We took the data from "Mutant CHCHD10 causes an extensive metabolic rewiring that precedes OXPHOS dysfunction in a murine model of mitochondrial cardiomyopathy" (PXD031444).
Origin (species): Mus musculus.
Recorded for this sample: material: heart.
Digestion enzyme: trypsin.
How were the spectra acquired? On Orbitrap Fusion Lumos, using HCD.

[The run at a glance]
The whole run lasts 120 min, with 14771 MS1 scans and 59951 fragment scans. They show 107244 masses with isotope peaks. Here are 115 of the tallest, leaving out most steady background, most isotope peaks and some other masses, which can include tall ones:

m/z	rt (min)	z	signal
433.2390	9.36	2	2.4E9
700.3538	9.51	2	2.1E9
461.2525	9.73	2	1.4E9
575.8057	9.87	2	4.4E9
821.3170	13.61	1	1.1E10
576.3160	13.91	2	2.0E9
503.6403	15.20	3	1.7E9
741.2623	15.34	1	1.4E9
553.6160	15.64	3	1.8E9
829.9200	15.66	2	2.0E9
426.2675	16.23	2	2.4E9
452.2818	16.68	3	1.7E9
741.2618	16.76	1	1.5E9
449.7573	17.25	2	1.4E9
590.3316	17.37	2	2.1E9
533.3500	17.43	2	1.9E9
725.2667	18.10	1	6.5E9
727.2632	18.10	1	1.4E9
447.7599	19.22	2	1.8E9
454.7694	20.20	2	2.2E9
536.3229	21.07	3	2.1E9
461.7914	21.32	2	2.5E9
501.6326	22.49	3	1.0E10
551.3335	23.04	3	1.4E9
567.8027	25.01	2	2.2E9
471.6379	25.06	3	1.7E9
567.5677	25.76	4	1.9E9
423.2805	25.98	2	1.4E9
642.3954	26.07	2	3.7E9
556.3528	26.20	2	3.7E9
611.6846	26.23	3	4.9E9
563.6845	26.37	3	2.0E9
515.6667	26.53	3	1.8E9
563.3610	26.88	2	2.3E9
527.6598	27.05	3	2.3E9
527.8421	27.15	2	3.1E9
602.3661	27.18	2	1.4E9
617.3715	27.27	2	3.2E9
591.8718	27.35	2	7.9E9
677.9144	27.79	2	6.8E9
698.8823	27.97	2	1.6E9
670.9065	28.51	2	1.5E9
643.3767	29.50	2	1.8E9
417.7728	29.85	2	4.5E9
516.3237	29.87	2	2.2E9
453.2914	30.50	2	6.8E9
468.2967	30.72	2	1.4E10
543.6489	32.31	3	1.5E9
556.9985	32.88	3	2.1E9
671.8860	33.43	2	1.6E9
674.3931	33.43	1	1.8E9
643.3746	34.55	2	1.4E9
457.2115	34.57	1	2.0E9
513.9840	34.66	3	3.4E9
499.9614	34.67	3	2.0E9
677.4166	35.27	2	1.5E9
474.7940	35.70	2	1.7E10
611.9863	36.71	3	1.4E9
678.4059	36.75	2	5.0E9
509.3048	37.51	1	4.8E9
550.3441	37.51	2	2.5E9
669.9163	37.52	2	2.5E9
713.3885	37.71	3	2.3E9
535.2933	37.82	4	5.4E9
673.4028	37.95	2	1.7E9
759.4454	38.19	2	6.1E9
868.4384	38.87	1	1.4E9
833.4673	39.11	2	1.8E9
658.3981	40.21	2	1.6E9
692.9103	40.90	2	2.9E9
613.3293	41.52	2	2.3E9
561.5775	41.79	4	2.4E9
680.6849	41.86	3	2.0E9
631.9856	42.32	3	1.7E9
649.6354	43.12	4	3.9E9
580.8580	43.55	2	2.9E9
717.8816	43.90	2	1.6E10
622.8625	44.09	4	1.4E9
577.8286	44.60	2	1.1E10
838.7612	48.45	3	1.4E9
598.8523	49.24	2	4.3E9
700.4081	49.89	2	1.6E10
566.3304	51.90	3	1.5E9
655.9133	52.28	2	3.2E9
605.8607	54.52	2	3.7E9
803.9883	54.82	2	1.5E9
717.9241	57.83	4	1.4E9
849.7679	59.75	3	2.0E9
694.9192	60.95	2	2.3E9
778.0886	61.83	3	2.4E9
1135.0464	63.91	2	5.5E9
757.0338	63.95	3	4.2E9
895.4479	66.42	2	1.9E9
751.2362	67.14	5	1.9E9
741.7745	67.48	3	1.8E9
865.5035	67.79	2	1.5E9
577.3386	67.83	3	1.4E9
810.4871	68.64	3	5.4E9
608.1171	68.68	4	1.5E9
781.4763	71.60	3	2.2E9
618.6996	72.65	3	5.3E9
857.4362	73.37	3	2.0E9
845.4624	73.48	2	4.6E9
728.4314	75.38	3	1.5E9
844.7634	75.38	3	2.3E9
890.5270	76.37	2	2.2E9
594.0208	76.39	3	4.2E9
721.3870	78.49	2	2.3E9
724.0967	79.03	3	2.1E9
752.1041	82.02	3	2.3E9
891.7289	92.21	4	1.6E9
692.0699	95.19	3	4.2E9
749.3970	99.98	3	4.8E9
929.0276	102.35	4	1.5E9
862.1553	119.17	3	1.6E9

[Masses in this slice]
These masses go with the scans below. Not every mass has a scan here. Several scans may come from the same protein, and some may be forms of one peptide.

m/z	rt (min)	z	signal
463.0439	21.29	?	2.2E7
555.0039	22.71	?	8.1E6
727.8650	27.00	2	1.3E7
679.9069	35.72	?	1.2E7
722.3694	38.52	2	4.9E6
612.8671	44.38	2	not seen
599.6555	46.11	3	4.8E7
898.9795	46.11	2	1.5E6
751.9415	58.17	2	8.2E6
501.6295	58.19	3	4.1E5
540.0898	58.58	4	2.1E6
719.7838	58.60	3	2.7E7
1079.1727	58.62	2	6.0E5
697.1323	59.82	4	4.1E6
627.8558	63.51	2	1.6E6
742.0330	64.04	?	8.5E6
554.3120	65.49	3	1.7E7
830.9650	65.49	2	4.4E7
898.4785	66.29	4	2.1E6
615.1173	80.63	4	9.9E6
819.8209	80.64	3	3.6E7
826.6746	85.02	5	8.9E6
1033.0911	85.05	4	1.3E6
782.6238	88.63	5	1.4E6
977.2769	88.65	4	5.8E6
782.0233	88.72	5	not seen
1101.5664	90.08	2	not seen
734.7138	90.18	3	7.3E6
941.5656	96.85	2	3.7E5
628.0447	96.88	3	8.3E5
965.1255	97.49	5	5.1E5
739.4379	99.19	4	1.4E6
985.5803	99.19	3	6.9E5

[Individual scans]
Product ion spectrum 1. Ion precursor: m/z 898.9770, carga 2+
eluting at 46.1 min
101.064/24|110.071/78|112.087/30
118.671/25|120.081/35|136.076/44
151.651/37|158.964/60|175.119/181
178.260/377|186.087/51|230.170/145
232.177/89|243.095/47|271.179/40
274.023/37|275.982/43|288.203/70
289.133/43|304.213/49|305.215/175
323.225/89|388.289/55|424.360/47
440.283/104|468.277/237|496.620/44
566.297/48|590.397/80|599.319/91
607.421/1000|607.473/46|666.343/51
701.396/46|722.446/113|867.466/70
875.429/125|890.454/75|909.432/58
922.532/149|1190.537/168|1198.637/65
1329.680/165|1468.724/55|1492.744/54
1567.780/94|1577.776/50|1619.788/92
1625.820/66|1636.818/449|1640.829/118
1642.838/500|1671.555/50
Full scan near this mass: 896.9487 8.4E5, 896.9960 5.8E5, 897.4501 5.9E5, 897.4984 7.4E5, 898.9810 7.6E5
Peaks accounted for: 112.087 imm R-NH3; 120.081 imm F; 136.076 imm Y; 175.119 y1; 305.215 cleaved tag; 440.283 a1; 468.277 b1; 590.397 y2-NH3; 599.319 b2; 607.421 y2; 722.446 y3; 875.429 b4; 922.532 y5; 1190.537 b7; 1198.637 y7; 1329.680 y8
Top candidate: (tmtpro)-YMFEAEDK(tmtpro)R
Estimated probability: 0.99
Lower-ranked matches: none close
Protein: Titin (Ttn, A2ASS6)

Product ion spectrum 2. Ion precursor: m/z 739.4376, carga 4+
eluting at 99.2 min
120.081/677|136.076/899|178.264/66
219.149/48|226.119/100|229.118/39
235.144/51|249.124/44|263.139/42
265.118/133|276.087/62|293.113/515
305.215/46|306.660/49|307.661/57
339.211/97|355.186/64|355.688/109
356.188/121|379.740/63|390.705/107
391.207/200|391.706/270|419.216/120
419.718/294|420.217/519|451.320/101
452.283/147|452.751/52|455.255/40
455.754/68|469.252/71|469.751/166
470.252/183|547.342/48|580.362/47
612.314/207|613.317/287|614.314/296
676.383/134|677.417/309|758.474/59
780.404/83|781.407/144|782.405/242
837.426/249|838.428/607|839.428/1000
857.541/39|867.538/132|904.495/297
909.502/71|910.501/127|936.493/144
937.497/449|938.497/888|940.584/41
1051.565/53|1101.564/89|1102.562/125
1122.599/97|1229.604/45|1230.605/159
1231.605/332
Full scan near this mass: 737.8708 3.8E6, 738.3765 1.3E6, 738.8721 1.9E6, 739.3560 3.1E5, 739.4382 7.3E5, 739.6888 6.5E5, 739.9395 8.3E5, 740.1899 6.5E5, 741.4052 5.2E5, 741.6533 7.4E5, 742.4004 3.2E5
Peaks accounted for: 120.081 imm F; 305.215 cleaved tag; 339.211 y3²⁺; 379.740 y4-H2O²⁺; 451.320 y1; 547.342 b2; 580.362 y2; 676.383 b3; 677.417 y3; 758.474 y4-H2O; 867.538 y10²⁺; 904.495 b5; 1051.565 b6; 1122.599 b7
Top candidate: (tmtpro)-EIELDFAVPLK(tmtpro)DVTVPEK(tmtpro)
Estimated probability: 0.99
Lower-ranked matches: none close
Protein: Titin (Ttn, A2ASS6)

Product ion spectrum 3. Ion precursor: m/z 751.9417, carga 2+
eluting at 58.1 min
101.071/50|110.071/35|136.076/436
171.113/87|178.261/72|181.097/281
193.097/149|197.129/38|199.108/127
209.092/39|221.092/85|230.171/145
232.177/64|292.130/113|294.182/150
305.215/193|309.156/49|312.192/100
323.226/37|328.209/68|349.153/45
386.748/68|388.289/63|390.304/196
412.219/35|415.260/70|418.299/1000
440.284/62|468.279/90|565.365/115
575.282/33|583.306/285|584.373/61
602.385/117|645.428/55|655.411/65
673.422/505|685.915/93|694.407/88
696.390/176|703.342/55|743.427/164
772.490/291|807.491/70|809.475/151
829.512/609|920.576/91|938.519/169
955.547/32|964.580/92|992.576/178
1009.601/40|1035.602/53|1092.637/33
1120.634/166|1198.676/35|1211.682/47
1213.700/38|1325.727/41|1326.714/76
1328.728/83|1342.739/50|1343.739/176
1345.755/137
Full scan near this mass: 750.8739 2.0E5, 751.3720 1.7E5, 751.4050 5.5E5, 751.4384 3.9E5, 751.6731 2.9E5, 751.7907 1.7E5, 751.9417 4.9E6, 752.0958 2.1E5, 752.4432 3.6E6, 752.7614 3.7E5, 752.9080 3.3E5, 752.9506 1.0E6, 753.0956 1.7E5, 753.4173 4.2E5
Peaks accounted for: 136.076 imm Y; 305.215 cleaved tag; 440.284 a1; 468.279 b1; 583.306 b2; 694.407 y4; 696.390 b3; 743.427 precursor-NH3²⁺; 807.491 y5; 809.475 b4; 920.576 y6; 1035.602 y7
Top candidate: (tmtpro)-YDIIADGK(tmtpro)
Estimated probability: 0.98
Lower-ranked matches: none close
Protein: Titin (Ttn, A2ASS6)

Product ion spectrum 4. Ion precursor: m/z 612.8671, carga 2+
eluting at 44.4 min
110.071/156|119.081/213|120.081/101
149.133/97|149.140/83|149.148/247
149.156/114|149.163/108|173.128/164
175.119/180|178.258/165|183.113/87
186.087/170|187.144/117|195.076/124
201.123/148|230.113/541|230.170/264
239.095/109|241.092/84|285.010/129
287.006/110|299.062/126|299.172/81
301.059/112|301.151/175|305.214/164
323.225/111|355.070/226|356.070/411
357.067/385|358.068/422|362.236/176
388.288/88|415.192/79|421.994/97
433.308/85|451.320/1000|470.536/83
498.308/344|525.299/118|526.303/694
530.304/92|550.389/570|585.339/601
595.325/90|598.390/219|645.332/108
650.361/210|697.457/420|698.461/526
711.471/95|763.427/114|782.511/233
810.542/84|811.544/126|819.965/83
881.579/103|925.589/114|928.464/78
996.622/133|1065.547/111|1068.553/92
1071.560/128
Peaks accounted for: 120.081 imm F; 230.113 b2; 299.172 ANL internal; 301.151 b3; 305.214 cleaved tag; 415.192 b4; 433.308 y1-H2O; 451.320 y1; 550.389 y2; 697.457 y3; 810.542 y4
Top candidate: TQANLFVK(tmtpro)
Estimated probability: 0.99
Lower-ranked matches: none close
Protein: Titin (Ttn, A2ASS6)

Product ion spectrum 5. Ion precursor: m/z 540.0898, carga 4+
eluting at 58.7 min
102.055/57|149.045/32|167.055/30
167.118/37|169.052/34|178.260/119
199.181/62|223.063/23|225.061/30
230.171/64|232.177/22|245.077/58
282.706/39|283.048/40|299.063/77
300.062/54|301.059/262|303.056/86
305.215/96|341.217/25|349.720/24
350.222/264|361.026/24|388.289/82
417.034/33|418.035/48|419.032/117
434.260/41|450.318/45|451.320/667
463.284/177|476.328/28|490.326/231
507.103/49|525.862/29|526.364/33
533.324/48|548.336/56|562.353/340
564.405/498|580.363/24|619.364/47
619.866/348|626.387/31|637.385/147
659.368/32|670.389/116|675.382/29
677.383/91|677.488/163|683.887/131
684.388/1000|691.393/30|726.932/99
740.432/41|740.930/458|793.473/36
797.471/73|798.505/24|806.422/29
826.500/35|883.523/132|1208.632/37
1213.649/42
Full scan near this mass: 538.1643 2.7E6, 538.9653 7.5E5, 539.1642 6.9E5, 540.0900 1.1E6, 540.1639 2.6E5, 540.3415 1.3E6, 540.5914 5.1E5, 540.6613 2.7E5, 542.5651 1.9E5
Peaks accounted for: 102.055 imm E; 245.077 DE internal; 282.706 y2²⁺; 305.215 cleaved tag; 451.320 y1; 463.284 b2; 548.336 K(tmtpro)D internal; 562.353 b3; 564.405 y2; 619.866 b6²⁺; 659.368 EK(tmtpro)D-H2O internal; 675.382 b7-H2O²⁺; 677.383 EK(tmtpro)D internal; 677.488 y3; 684.388 b7²⁺; 691.393 b4; 740.930 b8²⁺; 797.471 b9²⁺; 798.505 y8²⁺; 806.422 EK(tmtpro)DE internal
Top candidate: (tmtpro)-TGVEK(tmtpro)DEIILK(tmtpro)
Estimated probability: 0.99
Lower-ranked matches: none close
Protein: Titin (Ttn, A2ASS6)

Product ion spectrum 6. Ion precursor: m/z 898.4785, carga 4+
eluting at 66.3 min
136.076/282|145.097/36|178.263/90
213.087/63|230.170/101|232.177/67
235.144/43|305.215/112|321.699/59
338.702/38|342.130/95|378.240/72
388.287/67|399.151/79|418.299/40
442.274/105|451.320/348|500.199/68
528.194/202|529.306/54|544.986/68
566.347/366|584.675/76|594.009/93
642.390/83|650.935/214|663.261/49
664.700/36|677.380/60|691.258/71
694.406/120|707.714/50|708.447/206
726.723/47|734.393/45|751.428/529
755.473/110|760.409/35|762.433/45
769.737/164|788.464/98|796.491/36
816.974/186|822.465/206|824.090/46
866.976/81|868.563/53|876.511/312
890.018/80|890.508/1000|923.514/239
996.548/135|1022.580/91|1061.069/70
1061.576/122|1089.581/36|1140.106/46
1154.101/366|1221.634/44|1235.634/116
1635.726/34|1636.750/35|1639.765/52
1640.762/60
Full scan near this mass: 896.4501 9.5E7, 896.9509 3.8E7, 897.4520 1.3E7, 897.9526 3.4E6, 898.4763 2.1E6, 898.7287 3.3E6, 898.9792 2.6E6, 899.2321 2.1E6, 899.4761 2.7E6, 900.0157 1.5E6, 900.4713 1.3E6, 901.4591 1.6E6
Peaks accounted for: 136.076 imm Y; 213.087 PD internal; 305.215 cleaved tag; 321.699 b3²⁺; 338.702 y3-H2O²⁺; 342.130 PDE internal; 378.240 b4²⁺; 399.151 PDEG internal; 442.274 b1; 451.320 y1; 528.194 PDEGE internal; 529.306 b2; 544.986 b9³⁺; 566.347 y2; 594.009 b10³⁺; 642.390 b3; 650.935 b6²⁺; 664.700 b12³⁺; 677.380 y3-NH3; 691.258 PDEGEY internal; 694.406 y3; 707.714 b13³⁺; 708.447 b7²⁺; 726.723 b14³⁺; 751.428 y4; 755.473 b4; 769.737 b15³⁺; 788.464 b8²⁺; 816.974 b9²⁺; 822.465 y5; 824.090 b16³⁺; 868.563 b5; 890.508 b10²⁺; 923.514 y6; 996.548 b12²⁺; 1022.580 y7; 1061.069 b13²⁺; 1061.576 b13²⁺ iso1; 1089.581 b14²⁺; 1154.101 b15²⁺; 1235.634 b16²⁺
Top candidate: (tmtpro)-HSLIIK(tmtpro)DC(cam)GFPDEGEYVVTAGQDK(tmtpro)
Estimated probability: 0.99
Lower-ranked matches: none close
Protein: Titin (Ttn, A2ASS6)

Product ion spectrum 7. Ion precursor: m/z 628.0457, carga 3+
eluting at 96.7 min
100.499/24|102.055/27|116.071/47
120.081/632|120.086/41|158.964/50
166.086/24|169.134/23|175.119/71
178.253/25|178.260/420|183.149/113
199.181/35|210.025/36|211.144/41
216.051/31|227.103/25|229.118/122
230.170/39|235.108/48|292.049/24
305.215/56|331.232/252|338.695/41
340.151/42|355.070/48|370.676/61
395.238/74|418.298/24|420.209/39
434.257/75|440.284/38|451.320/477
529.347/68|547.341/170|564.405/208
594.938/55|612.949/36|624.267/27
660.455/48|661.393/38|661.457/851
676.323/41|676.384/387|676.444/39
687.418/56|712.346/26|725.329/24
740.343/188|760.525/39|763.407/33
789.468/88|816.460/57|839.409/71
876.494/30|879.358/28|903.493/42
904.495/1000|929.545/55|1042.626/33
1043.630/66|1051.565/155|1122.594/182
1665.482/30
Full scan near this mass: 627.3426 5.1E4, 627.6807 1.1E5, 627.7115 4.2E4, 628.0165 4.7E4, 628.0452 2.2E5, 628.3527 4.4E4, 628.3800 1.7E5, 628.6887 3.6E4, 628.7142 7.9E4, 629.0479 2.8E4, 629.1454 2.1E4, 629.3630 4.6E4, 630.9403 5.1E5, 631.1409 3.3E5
Against scan 2, this peptide measures about 1072.61 Da lighter. Shared peaks include that scan's b2, b3, b5, b6, b7 and y1. Shifted by that mass, divided by the ion's charge: scan 2's y10²⁺ to 331.232 (y3²⁺ here).
Peaks accounted for: 102.055 imm E; 120.081 imm F; 183.149 PL-CO internal; 211.144 PL internal; 229.118 LD internal; 305.215 cleaved tag; 331.232 y3²⁺; 434.257 b1; 451.320 y1; 547.341 b2; 564.405 y2; 661.457 y3; 676.384 b3; 760.525 y4; 789.468 b4; 876.494 a5; 904.495 b5; 1051.565 b6; 1122.594 b7
Top candidate: (tmtpro)-EIELDFAVPLK(tmtpro)
Estimated probability: 0.99
Lower-ranked matches: none close
Protein: Titin (Ttn, A2ASS6)

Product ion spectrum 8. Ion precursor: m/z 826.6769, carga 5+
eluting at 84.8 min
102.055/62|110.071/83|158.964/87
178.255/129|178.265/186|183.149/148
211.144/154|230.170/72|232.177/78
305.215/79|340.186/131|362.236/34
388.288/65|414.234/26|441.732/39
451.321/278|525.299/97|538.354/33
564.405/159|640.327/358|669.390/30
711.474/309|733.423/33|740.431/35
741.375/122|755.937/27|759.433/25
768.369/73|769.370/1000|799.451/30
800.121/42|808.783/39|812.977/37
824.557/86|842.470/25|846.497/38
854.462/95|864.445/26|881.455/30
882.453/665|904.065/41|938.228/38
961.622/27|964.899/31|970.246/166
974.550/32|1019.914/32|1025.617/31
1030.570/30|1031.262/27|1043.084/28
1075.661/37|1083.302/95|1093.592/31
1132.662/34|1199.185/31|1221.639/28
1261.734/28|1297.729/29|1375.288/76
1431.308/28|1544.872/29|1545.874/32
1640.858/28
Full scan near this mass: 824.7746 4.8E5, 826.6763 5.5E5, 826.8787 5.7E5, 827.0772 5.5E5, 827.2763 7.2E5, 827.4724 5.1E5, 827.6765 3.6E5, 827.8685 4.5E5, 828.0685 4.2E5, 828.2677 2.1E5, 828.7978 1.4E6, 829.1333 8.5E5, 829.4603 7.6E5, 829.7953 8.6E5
Peaks accounted for: 102.055 imm E; 110.071 imm H; 183.149 IP-CO internal; 211.144 IP internal; 305.215 cleaved tag; 340.186 EIP internal; 362.236 b1; 451.321 y1; 525.299 b2; 564.405 y2; 640.327 b3; 711.474 y3; 733.423 K(tmtpro)EGN internal; 741.375 a4; 759.433 PNDK(tmtpro) internal; 769.370 b4; 824.557 y4; 854.462 a5; 864.445 b5-H2O; 882.453 b5; 904.065 y10²⁺; 961.622 y5; 970.246 y17³⁺; 1075.661 y6; 1083.302 y20³⁺; 1221.639 b8; 1261.734 y8
Top candidate: (tmtpro)-GYDEIPLEPNDK(tmtpro)TEILK(tmtpro)EGNHLFLK(tmtpro)
Estimated probability: 0.99
Lower-ranked matches: none close
Protein: Titin (Ttn, A2ASS6)

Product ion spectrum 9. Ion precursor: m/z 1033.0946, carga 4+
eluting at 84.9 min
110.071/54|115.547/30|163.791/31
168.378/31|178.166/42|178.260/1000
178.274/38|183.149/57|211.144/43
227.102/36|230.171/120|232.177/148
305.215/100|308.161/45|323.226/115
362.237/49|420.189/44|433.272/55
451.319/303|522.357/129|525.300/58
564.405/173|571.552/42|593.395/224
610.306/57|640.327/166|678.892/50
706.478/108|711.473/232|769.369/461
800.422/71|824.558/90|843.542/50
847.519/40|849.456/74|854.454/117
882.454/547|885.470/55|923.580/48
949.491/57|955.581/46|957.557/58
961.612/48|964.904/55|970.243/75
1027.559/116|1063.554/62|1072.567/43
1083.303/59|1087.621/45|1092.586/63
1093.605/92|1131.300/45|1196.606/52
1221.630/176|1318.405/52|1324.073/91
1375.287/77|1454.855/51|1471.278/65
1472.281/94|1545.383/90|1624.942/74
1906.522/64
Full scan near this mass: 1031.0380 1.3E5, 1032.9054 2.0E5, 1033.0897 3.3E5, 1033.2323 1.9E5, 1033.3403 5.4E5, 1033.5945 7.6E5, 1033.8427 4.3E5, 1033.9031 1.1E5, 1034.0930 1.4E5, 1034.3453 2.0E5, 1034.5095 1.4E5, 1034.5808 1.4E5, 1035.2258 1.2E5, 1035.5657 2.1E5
The same neutral mass as scan 8, at another charge and at about the same time. The peaks in common include that scan's b8, y1, y2, y3, y4, y5, y17³⁺ and y20³⁺.
Peaks accounted for: 110.071 imm H; 305.215 cleaved tag; 362.237 b1; 451.319 y1; 525.300 b2; 564.405 y2; 640.327 b3; 711.473 y3; 769.369 b4; 824.558 y4; 847.519 y9²⁺; 854.454 a5; 882.454 b5; 961.612 y5; 970.243 y17³⁺; 1083.303 y20³⁺; 1092.586 b7; 1221.630 b8; 1454.855 y17²⁺
Top candidate: (tmtpro)-GYDEIPLEPNDK(tmtpro)TEILK(tmtpro)EGNHLFLK(tmtpro)
Estimated probability: 0.99
Lower-ranked matches: none close
Protein: Titin (Ttn, A2ASS6)

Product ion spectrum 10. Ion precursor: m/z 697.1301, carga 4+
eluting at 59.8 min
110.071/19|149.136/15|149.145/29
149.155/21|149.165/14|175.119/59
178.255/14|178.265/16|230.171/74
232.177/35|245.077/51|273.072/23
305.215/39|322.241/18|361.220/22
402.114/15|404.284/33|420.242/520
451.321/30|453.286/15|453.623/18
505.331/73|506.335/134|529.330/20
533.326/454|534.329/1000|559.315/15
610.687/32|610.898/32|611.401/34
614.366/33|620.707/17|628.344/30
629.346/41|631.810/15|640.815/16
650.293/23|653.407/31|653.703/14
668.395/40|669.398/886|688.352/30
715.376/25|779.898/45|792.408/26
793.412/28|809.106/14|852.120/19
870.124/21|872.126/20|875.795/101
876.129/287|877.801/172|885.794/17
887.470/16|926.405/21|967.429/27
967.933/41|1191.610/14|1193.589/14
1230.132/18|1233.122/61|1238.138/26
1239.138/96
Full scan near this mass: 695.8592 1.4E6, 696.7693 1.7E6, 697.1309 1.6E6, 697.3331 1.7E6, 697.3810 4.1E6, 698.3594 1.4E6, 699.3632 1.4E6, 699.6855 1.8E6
Peaks accounted for: 175.119 y1; 305.215 cleaved tag; 361.220 y3; 404.284 b1; 614.366 b5²⁺; 620.707 b8³⁺; 650.293 y5; 715.376 y9²⁺; 779.898 y10²⁺; 809.106 b12³⁺; 926.405 y7; 1191.610 y14²⁺
Top candidate: (tmtpro)-VFEK(tmtpro)DEAK(tmtpro)FEC(cam)EVSR
Estimated probability: 0.90
Lower-ranked matches: none close
Protein: Titin (Ttn, A2ASS6)

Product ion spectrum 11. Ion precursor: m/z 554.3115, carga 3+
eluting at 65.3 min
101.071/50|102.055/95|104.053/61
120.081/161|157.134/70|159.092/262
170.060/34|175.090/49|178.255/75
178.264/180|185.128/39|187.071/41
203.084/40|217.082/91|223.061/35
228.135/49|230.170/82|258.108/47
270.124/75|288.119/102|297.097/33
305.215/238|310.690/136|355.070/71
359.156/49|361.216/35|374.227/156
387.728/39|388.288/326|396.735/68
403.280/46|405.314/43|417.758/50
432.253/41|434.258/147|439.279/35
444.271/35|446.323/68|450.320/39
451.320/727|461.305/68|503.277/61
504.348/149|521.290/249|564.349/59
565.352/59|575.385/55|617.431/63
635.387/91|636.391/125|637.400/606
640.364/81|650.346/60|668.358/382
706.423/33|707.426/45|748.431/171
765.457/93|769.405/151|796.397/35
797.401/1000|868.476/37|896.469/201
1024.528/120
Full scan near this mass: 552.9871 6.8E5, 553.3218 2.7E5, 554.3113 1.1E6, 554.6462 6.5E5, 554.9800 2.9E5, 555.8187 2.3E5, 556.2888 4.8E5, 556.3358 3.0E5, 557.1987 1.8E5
Peaks accounted for: 101.071 imm Q; 102.055 imm E; 120.081 imm F; 159.092 imm W; 228.135 VQ internal; 305.215 cleaved tag; 310.690 y2-NH3²⁺; 434.258 b1; 451.320 y1; 503.277 b2-H2O; 521.290 b2; 637.400 y2; 640.364 a3; 650.346 b3-H2O; 668.358 b3; 748.431 y3-NH3; 765.457 y3; 769.405 a4; 797.401 b4; 868.476 a5; 896.469 b5; 1024.528 b6
Top candidate: (tmtpro)-ESFEVQWK(tmtpro)
Estimated probability: 0.99
Lower-ranked matches: none close
Protein: Titin (Ttn, A2ASS6)

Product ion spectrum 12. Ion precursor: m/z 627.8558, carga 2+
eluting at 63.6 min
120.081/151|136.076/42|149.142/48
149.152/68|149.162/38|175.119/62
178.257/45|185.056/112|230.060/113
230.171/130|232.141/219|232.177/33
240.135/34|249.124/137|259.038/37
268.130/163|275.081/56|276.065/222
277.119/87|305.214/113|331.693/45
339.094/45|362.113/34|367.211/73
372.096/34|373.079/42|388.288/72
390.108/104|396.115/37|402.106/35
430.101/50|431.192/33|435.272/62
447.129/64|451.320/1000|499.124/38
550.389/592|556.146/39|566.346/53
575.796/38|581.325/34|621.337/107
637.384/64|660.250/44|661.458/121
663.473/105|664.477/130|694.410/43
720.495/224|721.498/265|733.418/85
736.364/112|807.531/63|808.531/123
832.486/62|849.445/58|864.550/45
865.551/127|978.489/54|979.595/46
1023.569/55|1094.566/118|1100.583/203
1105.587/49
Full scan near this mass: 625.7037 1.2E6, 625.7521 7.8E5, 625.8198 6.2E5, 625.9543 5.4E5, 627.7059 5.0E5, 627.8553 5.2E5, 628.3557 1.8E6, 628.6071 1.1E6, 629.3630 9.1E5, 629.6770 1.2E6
Peaks accounted for: 120.081 imm F; 175.119 y1; 232.141 y2; 305.214 cleaved tag; 431.192 y4-NH3; 581.325 b2; 694.410 b3; 1023.569 b6
Top candidate: (tmtpro)-FEILTDGR
Estimated probability: 0.90
Lower-ranked matches: none close
Protein: Titin (Ttn, A2ASS6)

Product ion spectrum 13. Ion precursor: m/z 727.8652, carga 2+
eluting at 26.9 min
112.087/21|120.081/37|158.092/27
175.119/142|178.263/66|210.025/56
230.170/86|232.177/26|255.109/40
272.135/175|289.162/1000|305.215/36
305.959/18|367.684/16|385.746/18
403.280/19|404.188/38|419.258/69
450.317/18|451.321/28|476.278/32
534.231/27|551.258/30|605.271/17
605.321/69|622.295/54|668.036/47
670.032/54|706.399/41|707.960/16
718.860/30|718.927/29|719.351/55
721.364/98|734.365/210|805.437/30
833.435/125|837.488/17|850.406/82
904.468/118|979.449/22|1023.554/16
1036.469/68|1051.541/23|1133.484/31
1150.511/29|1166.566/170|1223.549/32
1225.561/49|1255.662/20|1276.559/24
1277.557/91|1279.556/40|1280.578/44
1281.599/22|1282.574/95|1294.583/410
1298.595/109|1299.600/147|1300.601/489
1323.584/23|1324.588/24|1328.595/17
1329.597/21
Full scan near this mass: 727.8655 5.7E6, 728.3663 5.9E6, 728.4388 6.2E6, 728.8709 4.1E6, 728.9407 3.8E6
Peaks accounted for: 112.087 imm R-NH3; 120.081 imm F; 158.092 y1-NH3; 175.119 y1; 272.135 y2-NH3; 289.162 y2; 305.215 cleaved tag; 404.188 y3; 419.258 b1; 476.278 b2; 534.231 y4-NH3; 551.258 y4; 605.271 y5-NH3; 605.321 b3; 622.295 y5; 718.860 precursor-H2O²⁺; 719.351 precursor-NH3²⁺; 721.364 y6; 734.365 b4; 805.437 a5; 833.435 b5; 850.406 y7; 904.468 b6; 979.449 y8; 1036.469 y9; 1051.541 b7; 1166.566 b8
Top candidate: (tmtpro)-NGEEVAFDNR
Estimated probability: 0.99
Lower-ranked matches: none close
Protein: Titin (Ttn, A2ASS6)

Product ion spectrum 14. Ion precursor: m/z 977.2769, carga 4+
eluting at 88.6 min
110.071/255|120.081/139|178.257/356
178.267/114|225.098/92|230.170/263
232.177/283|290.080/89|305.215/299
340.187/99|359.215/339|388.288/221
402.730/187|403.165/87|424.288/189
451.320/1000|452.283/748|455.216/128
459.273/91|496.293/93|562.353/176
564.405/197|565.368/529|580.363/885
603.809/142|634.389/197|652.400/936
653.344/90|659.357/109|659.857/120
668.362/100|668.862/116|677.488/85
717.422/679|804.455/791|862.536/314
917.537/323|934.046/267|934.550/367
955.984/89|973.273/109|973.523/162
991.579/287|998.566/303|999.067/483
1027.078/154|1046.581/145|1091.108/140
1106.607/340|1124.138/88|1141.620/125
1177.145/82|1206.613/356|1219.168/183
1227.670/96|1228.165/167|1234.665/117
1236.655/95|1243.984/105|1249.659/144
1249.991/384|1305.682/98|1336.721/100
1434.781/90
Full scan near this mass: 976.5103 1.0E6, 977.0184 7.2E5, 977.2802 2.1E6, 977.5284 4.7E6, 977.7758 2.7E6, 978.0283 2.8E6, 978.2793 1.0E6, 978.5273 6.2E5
Peaks accounted for: 110.071 imm H; 120.081 imm F; 225.098 SH internal; 290.080 C(cam)E internal; 305.215 cleaved tag; 340.187 PLE internal; 359.215 y3²⁺; 402.730 y4²⁺; 403.165 C(cam)EL internal; 424.288 a1; 451.320 y1; 452.283 b1; 455.216 PLED internal; 459.273 y5²⁺; 562.353 y2-H2O; 565.368 b2; 580.363 y2; 603.809 y7²⁺; 634.389 b3-H2O; 652.400 b3; 653.344 y8²⁺; 717.422 y3; 804.455 y4; 862.536 b5; 917.537 y5; 934.046 b11²⁺; 934.550 b11²⁺ iso1; 955.984 y14²⁺; 991.579 b6; 998.566 b12²⁺; 999.067 b12²⁺ iso1; 1027.078 b13²⁺; 1046.581 y6; 1091.108 b14²⁺; 1106.607 b7; 1141.620 b15²⁺; 1177.145 b16²⁺; 1206.613 y7; 1219.168 b17-NH3²⁺; 1227.670 b17²⁺; 1228.165 b17²⁺ iso1; 1234.665 b8; 1236.655 y16²⁺; 1305.682 y8; 1336.721 y18²⁺; 1434.781 b10
Top candidate: (tmtpro)-FISPLEDQTVK(tmtpro)EGQTATFVC(cam)ELSHEK(tmtpro)
Estimated probability: 0.99
Lower-ranked matches: none close
Protein: Titin (Ttn, A2ASS6)

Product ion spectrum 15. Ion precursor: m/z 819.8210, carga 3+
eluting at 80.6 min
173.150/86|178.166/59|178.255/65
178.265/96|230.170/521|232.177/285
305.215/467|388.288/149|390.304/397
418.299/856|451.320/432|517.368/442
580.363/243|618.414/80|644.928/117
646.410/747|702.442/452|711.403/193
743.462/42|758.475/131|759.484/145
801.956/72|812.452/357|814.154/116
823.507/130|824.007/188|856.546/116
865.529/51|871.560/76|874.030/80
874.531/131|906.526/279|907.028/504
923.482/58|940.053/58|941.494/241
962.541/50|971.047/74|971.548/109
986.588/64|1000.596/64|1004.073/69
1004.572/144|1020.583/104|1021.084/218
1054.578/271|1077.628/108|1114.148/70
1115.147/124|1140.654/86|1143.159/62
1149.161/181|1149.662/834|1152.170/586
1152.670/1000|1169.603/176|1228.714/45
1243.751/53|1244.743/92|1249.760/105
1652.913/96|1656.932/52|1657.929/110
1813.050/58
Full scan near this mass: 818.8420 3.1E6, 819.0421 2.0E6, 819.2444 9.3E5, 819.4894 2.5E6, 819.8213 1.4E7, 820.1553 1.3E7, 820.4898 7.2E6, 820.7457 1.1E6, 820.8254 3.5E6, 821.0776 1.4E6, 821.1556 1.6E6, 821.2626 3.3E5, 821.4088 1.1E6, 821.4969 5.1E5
Peaks accounted for: 305.215 cleaved tag; 390.304 a1; 418.299 b1; 451.320 y1; 517.368 b2; 580.363 y2; 618.414 a3; 644.928 b6²⁺; 646.410 b3; 702.442 b7²⁺; 711.403 y3; 743.462 b4; 758.475 PLK(tmtpro)D internal; 812.452 y4; 823.507 b9²⁺; 824.007 b9²⁺ iso1; 856.546 b5; 871.560 PLK(tmtpro)DI internal; 874.030 b10²⁺; 874.531 b10²⁺ iso1; 906.526 y10²⁺; 907.028 y10²⁺ iso1; 923.482 y5-H2O; 941.494 y5; 962.541 y11-NH3²⁺; 971.047 y11²⁺; 971.548 y11²⁺ iso1; 1000.596 PLK(tmtpro)DIE internal; 1004.073 b12²⁺; 1004.572 b12²⁺ iso1; 1020.583 y12²⁺; 1021.084 y12²⁺ iso1; 1054.578 y6; 1169.603 y7
Top candidate: (tmtpro)-IVEPLK(tmtpro)DIETMEK(tmtpro)
Estimated probability: 0.99
Lower-ranked matches: none close
Protein: Titin (Ttn, A2ASS6)

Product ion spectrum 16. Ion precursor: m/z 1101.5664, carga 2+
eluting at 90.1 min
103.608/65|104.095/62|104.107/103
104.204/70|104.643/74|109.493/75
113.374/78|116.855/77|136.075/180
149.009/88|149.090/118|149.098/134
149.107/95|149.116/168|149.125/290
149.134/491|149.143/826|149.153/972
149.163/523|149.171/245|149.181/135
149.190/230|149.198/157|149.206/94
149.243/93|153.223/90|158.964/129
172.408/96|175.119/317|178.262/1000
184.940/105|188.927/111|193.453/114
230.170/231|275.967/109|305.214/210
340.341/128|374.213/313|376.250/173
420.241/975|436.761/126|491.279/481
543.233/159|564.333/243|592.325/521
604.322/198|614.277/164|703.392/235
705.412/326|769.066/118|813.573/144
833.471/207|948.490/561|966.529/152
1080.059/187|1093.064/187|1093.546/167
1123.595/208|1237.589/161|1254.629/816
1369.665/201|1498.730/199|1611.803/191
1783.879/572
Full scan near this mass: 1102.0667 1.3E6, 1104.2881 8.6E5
Peaks accounted for: 136.075 imm Y; 175.119 y1; 305.214 cleaved tag; 374.213 y4; 420.241 b1; 491.279 b2; 564.333 a3; 592.325 b3; 604.322 y6; 703.392 y7; 705.412 b4; 833.471 b5; 948.490 b6; 1093.064 precursor-NH3²⁺; 1123.595 y11; 1237.589 b9; 1254.629 y12; 1369.665 y13
Top candidate: (tmtpro)-DATLQDMGTYVVMVGAAR
Estimated probability: 0.99
Lower-ranked matches: none close
Protein: Titin (Ttn, A2ASS6)

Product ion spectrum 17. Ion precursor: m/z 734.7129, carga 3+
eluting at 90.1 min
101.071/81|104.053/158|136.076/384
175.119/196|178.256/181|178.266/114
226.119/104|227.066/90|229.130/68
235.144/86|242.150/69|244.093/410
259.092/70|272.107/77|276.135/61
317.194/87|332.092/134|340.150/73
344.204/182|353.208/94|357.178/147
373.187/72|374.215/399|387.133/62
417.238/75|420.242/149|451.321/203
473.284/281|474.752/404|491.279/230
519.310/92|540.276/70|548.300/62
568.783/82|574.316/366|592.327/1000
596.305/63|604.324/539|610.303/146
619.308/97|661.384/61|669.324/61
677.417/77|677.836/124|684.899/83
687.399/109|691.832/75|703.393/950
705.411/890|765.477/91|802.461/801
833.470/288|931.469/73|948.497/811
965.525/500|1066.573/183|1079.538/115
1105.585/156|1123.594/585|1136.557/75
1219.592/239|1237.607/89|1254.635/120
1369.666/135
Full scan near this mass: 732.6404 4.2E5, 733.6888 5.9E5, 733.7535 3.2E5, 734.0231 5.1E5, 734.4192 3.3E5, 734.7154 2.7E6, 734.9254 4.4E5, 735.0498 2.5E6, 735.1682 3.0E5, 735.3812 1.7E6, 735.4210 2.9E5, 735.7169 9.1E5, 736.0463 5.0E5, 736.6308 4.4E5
The same neutral mass as scan 16, at another charge and at about the same time. Shared peaks include scan 16's b9, y1, y4, y6, y7, y11, y12 and y13.
Peaks accounted for: 101.071 imm Q; 104.053 imm M; 136.076 imm Y; 175.119 y1; 229.130 y2-NH3; 242.150 LQ internal; 244.093 QD internal; 317.194 y3; 357.178 LQD internal; 374.215 y4; 420.242 b1; 473.284 y5; 474.752 y9-NH3²⁺; 491.279 b2; 574.316 b3-H2O; 592.327 b3; 604.324 y6; 619.308 y12-NH3²⁺; 677.417 a4; 687.399 b4-H2O; 703.393 y7; 705.411 b4; 802.461 y8; 833.470 b5; 931.469 b6-NH3; 948.497 b6; 965.525 y9; 1066.573 y10; 1079.538 b7; 1105.585 y11-H2O; 1123.594 y11; 1136.557 b8; 1219.592 b9-H2O; 1237.607 b9; 1254.635 y12; 1369.666 y13
Top candidate: (tmtpro)-DATLQDMGTYVVMVGAAR
Estimated probability: 0.99
Lower-ranked matches: none close
Protein: Titin (Ttn, A2ASS6)

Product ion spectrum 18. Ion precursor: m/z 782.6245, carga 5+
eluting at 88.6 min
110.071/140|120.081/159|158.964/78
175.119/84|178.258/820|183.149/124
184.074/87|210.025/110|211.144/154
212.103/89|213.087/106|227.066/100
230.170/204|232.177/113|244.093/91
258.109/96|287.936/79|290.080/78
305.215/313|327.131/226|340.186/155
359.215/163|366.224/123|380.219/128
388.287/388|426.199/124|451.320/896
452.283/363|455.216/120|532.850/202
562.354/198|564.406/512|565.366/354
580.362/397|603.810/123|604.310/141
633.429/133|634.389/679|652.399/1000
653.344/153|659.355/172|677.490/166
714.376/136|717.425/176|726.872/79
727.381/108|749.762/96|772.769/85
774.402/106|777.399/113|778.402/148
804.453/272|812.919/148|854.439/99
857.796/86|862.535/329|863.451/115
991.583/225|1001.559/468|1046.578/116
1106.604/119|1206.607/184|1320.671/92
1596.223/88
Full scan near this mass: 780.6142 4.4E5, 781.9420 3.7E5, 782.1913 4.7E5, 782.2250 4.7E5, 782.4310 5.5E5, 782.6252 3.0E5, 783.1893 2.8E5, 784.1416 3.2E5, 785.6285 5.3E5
Peaks accounted for: 110.071 imm H; 120.081 imm F; 183.149 PL-CO internal; 211.144 PL internal; 244.093 DQ internal; 290.080 C(cam)E internal; 305.215 cleaved tag; 340.186 PLE internal; 359.215 y3²⁺; 451.320 y1; 452.283 b1; 455.216 PLED internal; 562.354 y2-H2O; 565.366 b2; 580.362 y2; 603.810 y7²⁺; 604.310 y7²⁺ iso1; 633.429 TVK(tmtpro) internal; 634.389 b3-H2O; 652.399 b3; 653.344 y8²⁺; 717.425 y3; 726.872 y9²⁺; 777.399 y10²⁺; 804.453 y4; 812.919 y11²⁺; 854.439 y12-H2O²⁺; 857.796 y17³⁺; 862.535 b5; 863.451 y12²⁺; 991.583 b6; 1046.578 y6; 1106.604 b7; 1206.607 y7
Top candidate: (tmtpro)-FISPLEDQTVK(tmtpro)EGQTATFVC(cam)ELSHEK(tmtpro) at M+3
Estimated probability: 0.95
Lower-ranked matches: none close
Protein: Titin (Ttn, A2ASS6)

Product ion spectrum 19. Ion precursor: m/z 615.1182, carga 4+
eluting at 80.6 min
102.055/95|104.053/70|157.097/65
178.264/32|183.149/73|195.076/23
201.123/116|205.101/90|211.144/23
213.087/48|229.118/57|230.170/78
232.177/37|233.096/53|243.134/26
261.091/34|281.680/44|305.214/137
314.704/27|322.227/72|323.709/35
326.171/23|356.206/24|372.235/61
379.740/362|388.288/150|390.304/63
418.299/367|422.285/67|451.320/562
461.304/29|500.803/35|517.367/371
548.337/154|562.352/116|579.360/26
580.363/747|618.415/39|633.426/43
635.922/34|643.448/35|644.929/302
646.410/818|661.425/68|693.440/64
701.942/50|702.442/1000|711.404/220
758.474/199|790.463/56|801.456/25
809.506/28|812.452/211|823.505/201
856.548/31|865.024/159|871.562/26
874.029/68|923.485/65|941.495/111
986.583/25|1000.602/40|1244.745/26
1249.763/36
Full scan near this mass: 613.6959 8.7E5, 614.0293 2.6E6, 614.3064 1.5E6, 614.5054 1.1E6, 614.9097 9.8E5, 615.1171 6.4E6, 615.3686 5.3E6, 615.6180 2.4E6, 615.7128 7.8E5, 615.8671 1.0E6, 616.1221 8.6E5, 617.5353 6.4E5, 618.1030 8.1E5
The same neutral mass as scan 15, in a different charge state and at about the same time. The peaks in common include scan 15's b7²⁺, b9²⁺, b10²⁺, y1, y2, y3, y4 and y5.
Peaks accounted for: 102.055 imm E; 104.053 imm M; 183.149 PL-CO internal; 201.123 VE-CO internal; 205.101 TM-CO internal; 211.144 PL internal; 229.118 VE internal; 233.096 TM internal; 243.134 IE internal; 261.091 ME internal; 281.680 y2-H2O²⁺; 305.214 cleaved tag; 326.171 VEP internal; 356.206 y3²⁺; 390.304 a1; 418.299 b1; 451.320 y1; 517.367 b2; 548.337 K(tmtpro)D internal; 562.352 y2-H2O; 580.363 y2; 618.415 a3; 635.922 b6-H2O²⁺; 643.448 PLK(tmtpro) internal; 644.929 b6²⁺; 646.410 b3; 661.425 LK(tmtpro)D internal; 693.440 b7-H2O²⁺; 702.442 b7²⁺; 711.404 y3; 758.474 PLK(tmtpro)D internal; 790.463 K(tmtpro)DIE internal; 801.456 y8²⁺; 812.452 y4; 823.505 b9²⁺; 856.548 b5; 865.024 b10-H2O²⁺; 871.562 PLK(tmtpro)DI internal; 874.029 b10²⁺; 923.485 y5-H2O; 941.495 y5; 1000.602 PLK(tmtpro)DIE internal
Top candidate: (tmtpro)-IVEPLK(tmtpro)DIETMEK(tmtpro)
Estimated probability: 0.99
Lower-ranked matches: none close
Protein: Titin (Ttn, A2ASS6)

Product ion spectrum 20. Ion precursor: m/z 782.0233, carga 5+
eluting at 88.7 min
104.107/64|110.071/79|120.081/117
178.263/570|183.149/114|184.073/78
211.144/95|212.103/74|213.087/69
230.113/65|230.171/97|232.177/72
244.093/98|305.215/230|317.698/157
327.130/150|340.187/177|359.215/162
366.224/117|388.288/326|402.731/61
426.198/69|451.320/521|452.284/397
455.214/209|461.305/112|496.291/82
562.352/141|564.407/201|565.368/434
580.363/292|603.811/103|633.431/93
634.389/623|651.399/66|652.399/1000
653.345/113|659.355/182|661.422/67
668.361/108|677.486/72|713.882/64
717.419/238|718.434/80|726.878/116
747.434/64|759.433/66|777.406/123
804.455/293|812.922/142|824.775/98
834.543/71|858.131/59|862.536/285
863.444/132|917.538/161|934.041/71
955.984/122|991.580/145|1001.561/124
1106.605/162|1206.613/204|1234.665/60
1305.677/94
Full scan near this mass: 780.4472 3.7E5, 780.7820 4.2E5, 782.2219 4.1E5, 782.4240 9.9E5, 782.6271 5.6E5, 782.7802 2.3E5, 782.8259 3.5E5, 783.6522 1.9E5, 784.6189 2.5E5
Same neutral mass as scan 14, in a different charge state and at about the same time. Shared peaks include that scan's y4, y4²⁺, y5, y7, y7²⁺, y8, y8²⁺ and y14²⁺.
Peaks accounted for: 110.071 imm H; 120.081 imm F; 183.149 PL-CO internal; 211.144 PL internal; 212.103 QT-H2O internal; 230.113 QT internal; 244.093 DQ internal; 305.215 cleaved tag; 340.187 PLE internal; 359.215 y3²⁺; 402.731 y4²⁺; 451.320 y1; 452.284 b1; 455.214 PLED internal; 562.352 y2-H2O; 565.368 b2; 580.363 y2; 603.811 y7²⁺; 633.431 TVK(tmtpro) internal; 634.389 b3-H2O; 652.399 b3; 653.345 y8²⁺; 661.422 VK(tmtpro)E internal; 717.419 y3; 726.878 y9²⁺; 747.434 K(tmtpro)EGQ internal; 777.406 y10²⁺; 804.455 y4; 812.922 y11²⁺; 824.775 y16³⁺; 834.543 a5; 862.536 b5; 863.444 y12²⁺; 917.538 y5; 934.041 b11²⁺; 955.984 y14²⁺; 991.580 b6; 1106.605 b7; 1206.613 y7; 1234.665 b8; 1305.677 y8
Top candidate: (tmtpro)-FISPLEDQTVK(tmtpro)EGQTATFVC(cam)ELSHEK(tmtpro)
Estimated probability: 0.99
Lower-ranked matches: none close
Protein: Titin (Ttn, A2ASS6)

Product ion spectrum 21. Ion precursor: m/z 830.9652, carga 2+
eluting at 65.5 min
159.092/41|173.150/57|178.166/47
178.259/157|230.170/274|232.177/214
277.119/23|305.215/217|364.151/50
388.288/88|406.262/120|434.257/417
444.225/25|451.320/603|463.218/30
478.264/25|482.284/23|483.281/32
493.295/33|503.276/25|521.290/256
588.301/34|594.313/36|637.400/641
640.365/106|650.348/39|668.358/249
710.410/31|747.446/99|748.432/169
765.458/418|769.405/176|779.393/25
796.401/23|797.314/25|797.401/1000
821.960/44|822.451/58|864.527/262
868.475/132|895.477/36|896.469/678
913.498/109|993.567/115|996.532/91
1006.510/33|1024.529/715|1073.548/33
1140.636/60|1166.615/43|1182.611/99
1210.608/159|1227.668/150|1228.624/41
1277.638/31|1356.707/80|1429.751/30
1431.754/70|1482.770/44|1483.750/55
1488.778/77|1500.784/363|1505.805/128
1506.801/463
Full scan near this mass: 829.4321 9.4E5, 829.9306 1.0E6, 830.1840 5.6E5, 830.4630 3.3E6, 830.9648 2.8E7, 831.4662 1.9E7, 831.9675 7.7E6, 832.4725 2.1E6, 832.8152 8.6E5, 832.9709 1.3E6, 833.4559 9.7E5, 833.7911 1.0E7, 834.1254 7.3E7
The same neutral mass as scan 11, in a different charge state and at about the same time. The peaks in common include scan 11's b2, b3, b4, b5, b6, y1, y2 and y3.
Peaks accounted for: 159.092 imm W; 277.119 FE internal; 305.215 cleaved tag; 364.151 SFE internal; 406.262 a1; 434.257 b1; 451.320 y1; 463.218 SFEV internal; 493.295 a2; 503.276 b2-H2O; 521.290 b2; 637.400 y2; 640.365 a3; 650.348 b3-H2O; 668.358 b3; 747.446 y3-H2O; 748.432 y3-NH3; 765.458 y3; 769.405 a4; 779.393 b4-H2O; 797.401 b4; 821.960 precursor-H2O²⁺; 822.451 precursor-NH3²⁺; 864.527 y4; 868.475 a5; 896.469 b5; 993.567 y5; 996.532 a6; 1006.510 b6-H2O; 1024.529 b6; 1140.636 y6; 1182.611 a7; 1210.608 b7; 1227.668 y7
Top candidate: (tmtpro)-ESFEVQWK(tmtpro)
Estimated probability: 0.99
Lower-ranked matches: none close
Protein: Titin (Ttn, A2ASS6)

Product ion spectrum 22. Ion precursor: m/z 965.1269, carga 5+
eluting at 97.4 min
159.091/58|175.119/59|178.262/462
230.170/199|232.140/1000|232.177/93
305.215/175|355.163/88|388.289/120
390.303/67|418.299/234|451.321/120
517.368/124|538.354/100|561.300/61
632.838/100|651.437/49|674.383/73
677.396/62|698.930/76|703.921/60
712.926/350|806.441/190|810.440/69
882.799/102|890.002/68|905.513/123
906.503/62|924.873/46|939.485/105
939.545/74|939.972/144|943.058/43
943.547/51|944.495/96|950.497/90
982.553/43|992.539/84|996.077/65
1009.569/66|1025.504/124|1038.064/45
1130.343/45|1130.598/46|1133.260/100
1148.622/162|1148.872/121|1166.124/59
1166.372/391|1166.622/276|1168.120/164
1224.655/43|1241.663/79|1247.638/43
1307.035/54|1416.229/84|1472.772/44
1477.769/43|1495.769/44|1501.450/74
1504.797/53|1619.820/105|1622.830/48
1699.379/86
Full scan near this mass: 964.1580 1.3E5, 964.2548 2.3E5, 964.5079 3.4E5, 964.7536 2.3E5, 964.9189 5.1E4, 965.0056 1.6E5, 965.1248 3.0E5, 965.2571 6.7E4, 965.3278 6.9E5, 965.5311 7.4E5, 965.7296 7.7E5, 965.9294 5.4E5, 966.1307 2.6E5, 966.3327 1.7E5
Peaks accounted for: 159.091 imm W; 175.119 y1; 232.140 y2; 305.215 cleaved tag; 355.163 PGAE internal; 390.303 a1; 418.299 b1; 517.368 b2; 561.300 y5; 632.838 y11²⁺; 674.383 y6; 677.396 b3; 703.921 b7-H2O²⁺; 712.926 b7²⁺; 806.441 b4; 810.440 y14²⁺; 890.002 b11²⁺; 905.513 b5; 924.873 b16³⁺; 939.485 y16²⁺; 939.545 b12²⁺; 944.495 y21³⁺; 950.497 y8; 992.539 b6; 996.077 b13²⁺; 1025.504 y18²⁺; 1133.260 y27³⁺; 1241.663 y19²⁺; 1247.638 y11-NH3; 1416.229 y21²⁺; 1472.772 y22²⁺; 1699.379 y27²⁺
Top candidate: (tmtpro)-LVC(cam)EVSK(tmtpro)PGAEVIWYK(tmtpro)GDEEIIETGRFEILTDGR
Estimated probability: 0.99
Lower-ranked matches: none close
Protein: Titin (Ttn, A2ASS6)

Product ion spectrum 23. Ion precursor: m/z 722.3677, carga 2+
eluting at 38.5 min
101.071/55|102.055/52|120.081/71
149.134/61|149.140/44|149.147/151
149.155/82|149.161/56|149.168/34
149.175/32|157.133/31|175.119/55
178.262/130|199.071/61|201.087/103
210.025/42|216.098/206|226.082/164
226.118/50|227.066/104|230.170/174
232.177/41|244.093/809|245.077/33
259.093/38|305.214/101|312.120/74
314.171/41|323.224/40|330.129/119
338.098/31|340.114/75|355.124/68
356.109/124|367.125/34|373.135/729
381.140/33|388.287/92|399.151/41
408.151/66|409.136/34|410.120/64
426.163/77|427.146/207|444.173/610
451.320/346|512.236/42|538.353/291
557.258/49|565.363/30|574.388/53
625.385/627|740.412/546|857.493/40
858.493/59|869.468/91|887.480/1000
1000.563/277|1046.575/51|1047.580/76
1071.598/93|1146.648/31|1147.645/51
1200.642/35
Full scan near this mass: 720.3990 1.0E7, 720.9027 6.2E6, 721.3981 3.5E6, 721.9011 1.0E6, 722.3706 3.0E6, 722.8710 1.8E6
Peaks accounted for: 102.055 imm E; 120.081 imm F; 201.087 EA internal; 216.098 a2; 226.082 b2-H2O; 227.066 b2-NH3; 244.093 b2; 259.093 EE internal; 305.214 cleaved tag; 312.120 EEA-H2O internal; 314.171 EAI internal; 330.129 EEA internal; 355.124 b3-H2O; 356.109 b3-NH3; 373.135 b3; 426.163 b4-H2O; 427.146 b4-NH3; 444.173 b4; 451.320 y1; 538.353 y2; 557.258 b5; 625.385 y3; 740.412 y4; 869.468 y5-H2O; 887.480 y5; 1000.563 y6; 1071.598 y7; 1200.642 y8
Top candidate: NEEAIFDSSK(tmtpro)
Estimated probability: 0.99
Lower-ranked matches: none close
Protein: Titin (Ttn, A2ASS6)

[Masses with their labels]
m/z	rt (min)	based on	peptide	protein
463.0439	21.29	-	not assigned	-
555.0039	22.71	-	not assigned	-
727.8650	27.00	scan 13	(tmtpro)-NGEEVAFDNR	Ttn
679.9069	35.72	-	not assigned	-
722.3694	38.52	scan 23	NEEAIFDSSK(tmtpro)	Ttn
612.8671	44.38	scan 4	TQANLFVK(tmtpro)	Ttn
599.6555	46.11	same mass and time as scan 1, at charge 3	(tmtpro)-YMFEAEDK(tmtpro)R	Ttn
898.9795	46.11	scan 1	(tmtpro)-YMFEAEDK(tmtpro)R	Ttn
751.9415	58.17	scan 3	(tmtpro)-YDIIADGK(tmtpro)	Ttn
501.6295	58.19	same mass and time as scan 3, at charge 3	(tmtpro)-YDIIADGK(tmtpro)	Ttn
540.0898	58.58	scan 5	(tmtpro)-TGVEK(tmtpro)DEIILK(tmtpro)	Ttn
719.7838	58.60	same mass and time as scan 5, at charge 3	(tmtpro)-TGVEK(tmtpro)DEIILK(tmtpro)	Ttn
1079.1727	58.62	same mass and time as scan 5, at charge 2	(tmtpro)-TGVEK(tmtpro)DEIILK(tmtpro)	Ttn
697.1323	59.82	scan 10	(tmtpro)-VFEK(tmtpro)DEAK(tmtpro)FEC(cam)EVSR	Ttn
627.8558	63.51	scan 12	(tmtpro)-FEILTDGR	Ttn
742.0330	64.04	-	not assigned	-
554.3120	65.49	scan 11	(tmtpro)-ESFEVQWK(tmtpro)	Ttn
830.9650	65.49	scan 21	(tmtpro)-ESFEVQWK(tmtpro)	Ttn
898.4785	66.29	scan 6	(tmtpro)-HSLIIK(tmtpro)DC(cam)GFPDEGEYVVTAGQDK(tmtpro)	Ttn
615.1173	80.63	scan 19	(tmtpro)-IVEPLK(tmtpro)DIETMEK(tmtpro)	Ttn
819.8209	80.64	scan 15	(tmtpro)-IVEPLK(tmtpro)DIETMEK(tmtpro)	Ttn
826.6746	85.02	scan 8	(tmtpro)-GYDEIPLEPNDK(tmtpro)TEILK(tmtpro)EGNHLFLK(tmtpro)	Ttn
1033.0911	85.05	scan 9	(tmtpro)-GYDEIPLEPNDK(tmtpro)TEILK(tmtpro)EGNHLFLK(tmtpro)	Ttn
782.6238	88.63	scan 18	(tmtpro)-FISPLEDQTVK(tmtpro)EGQTATFVC(cam)ELSHEK(tmtpro) at M+3	Ttn
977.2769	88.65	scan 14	(tmtpro)-FISPLEDQTVK(tmtpro)EGQTATFVC(cam)ELSHEK(tmtpro)	Ttn
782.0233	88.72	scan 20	(tmtpro)-FISPLEDQTVK(tmtpro)EGQTATFVC(cam)ELSHEK(tmtpro)	Ttn
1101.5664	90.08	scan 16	(tmtpro)-DATLQDMGTYVVMVGAAR	Ttn
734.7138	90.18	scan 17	(tmtpro)-DATLQDMGTYVVMVGAAR	Ttn
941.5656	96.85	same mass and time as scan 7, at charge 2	(tmtpro)-EIELDFAVPLK(tmtpro)	Ttn
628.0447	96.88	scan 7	(tmtpro)-EIELDFAVPLK(tmtpro)	Ttn
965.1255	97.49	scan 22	(tmtpro)-LVC(cam)EVSK(tmtpro)PGAEVIWYK(tmtpro)GDEEIIETGRFEILTDGR	Ttn
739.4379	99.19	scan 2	(tmtpro)-EIELDFAVPLK(tmtpro)DVTVPEK(tmtpro)	Ttn
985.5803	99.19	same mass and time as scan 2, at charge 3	(tmtpro)-EIELDFAVPLK(tmtpro)DVTVPEK(tmtpro)	Ttn

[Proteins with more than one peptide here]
- Scans 1, 2, 3, 4, 5, 6, 7, 8, 9, 10, 11, 12, 13, 14, 15, 16, 17, 18, 19, 20, 21, 22 and 23: 17 peptides of Titin (Ttn, A2ASS6). These scans cover residues 13130-13154, 13272-13289, 13365-13390, 13462-13472, 13640-13654, 13698-13706, 14063-14070, 14271-14304, 14367-14374, 14386-14393, 14401-14418, 14464-14473, 14525-14537, 14558-14567 and 14577-14600 of its 35213 residues.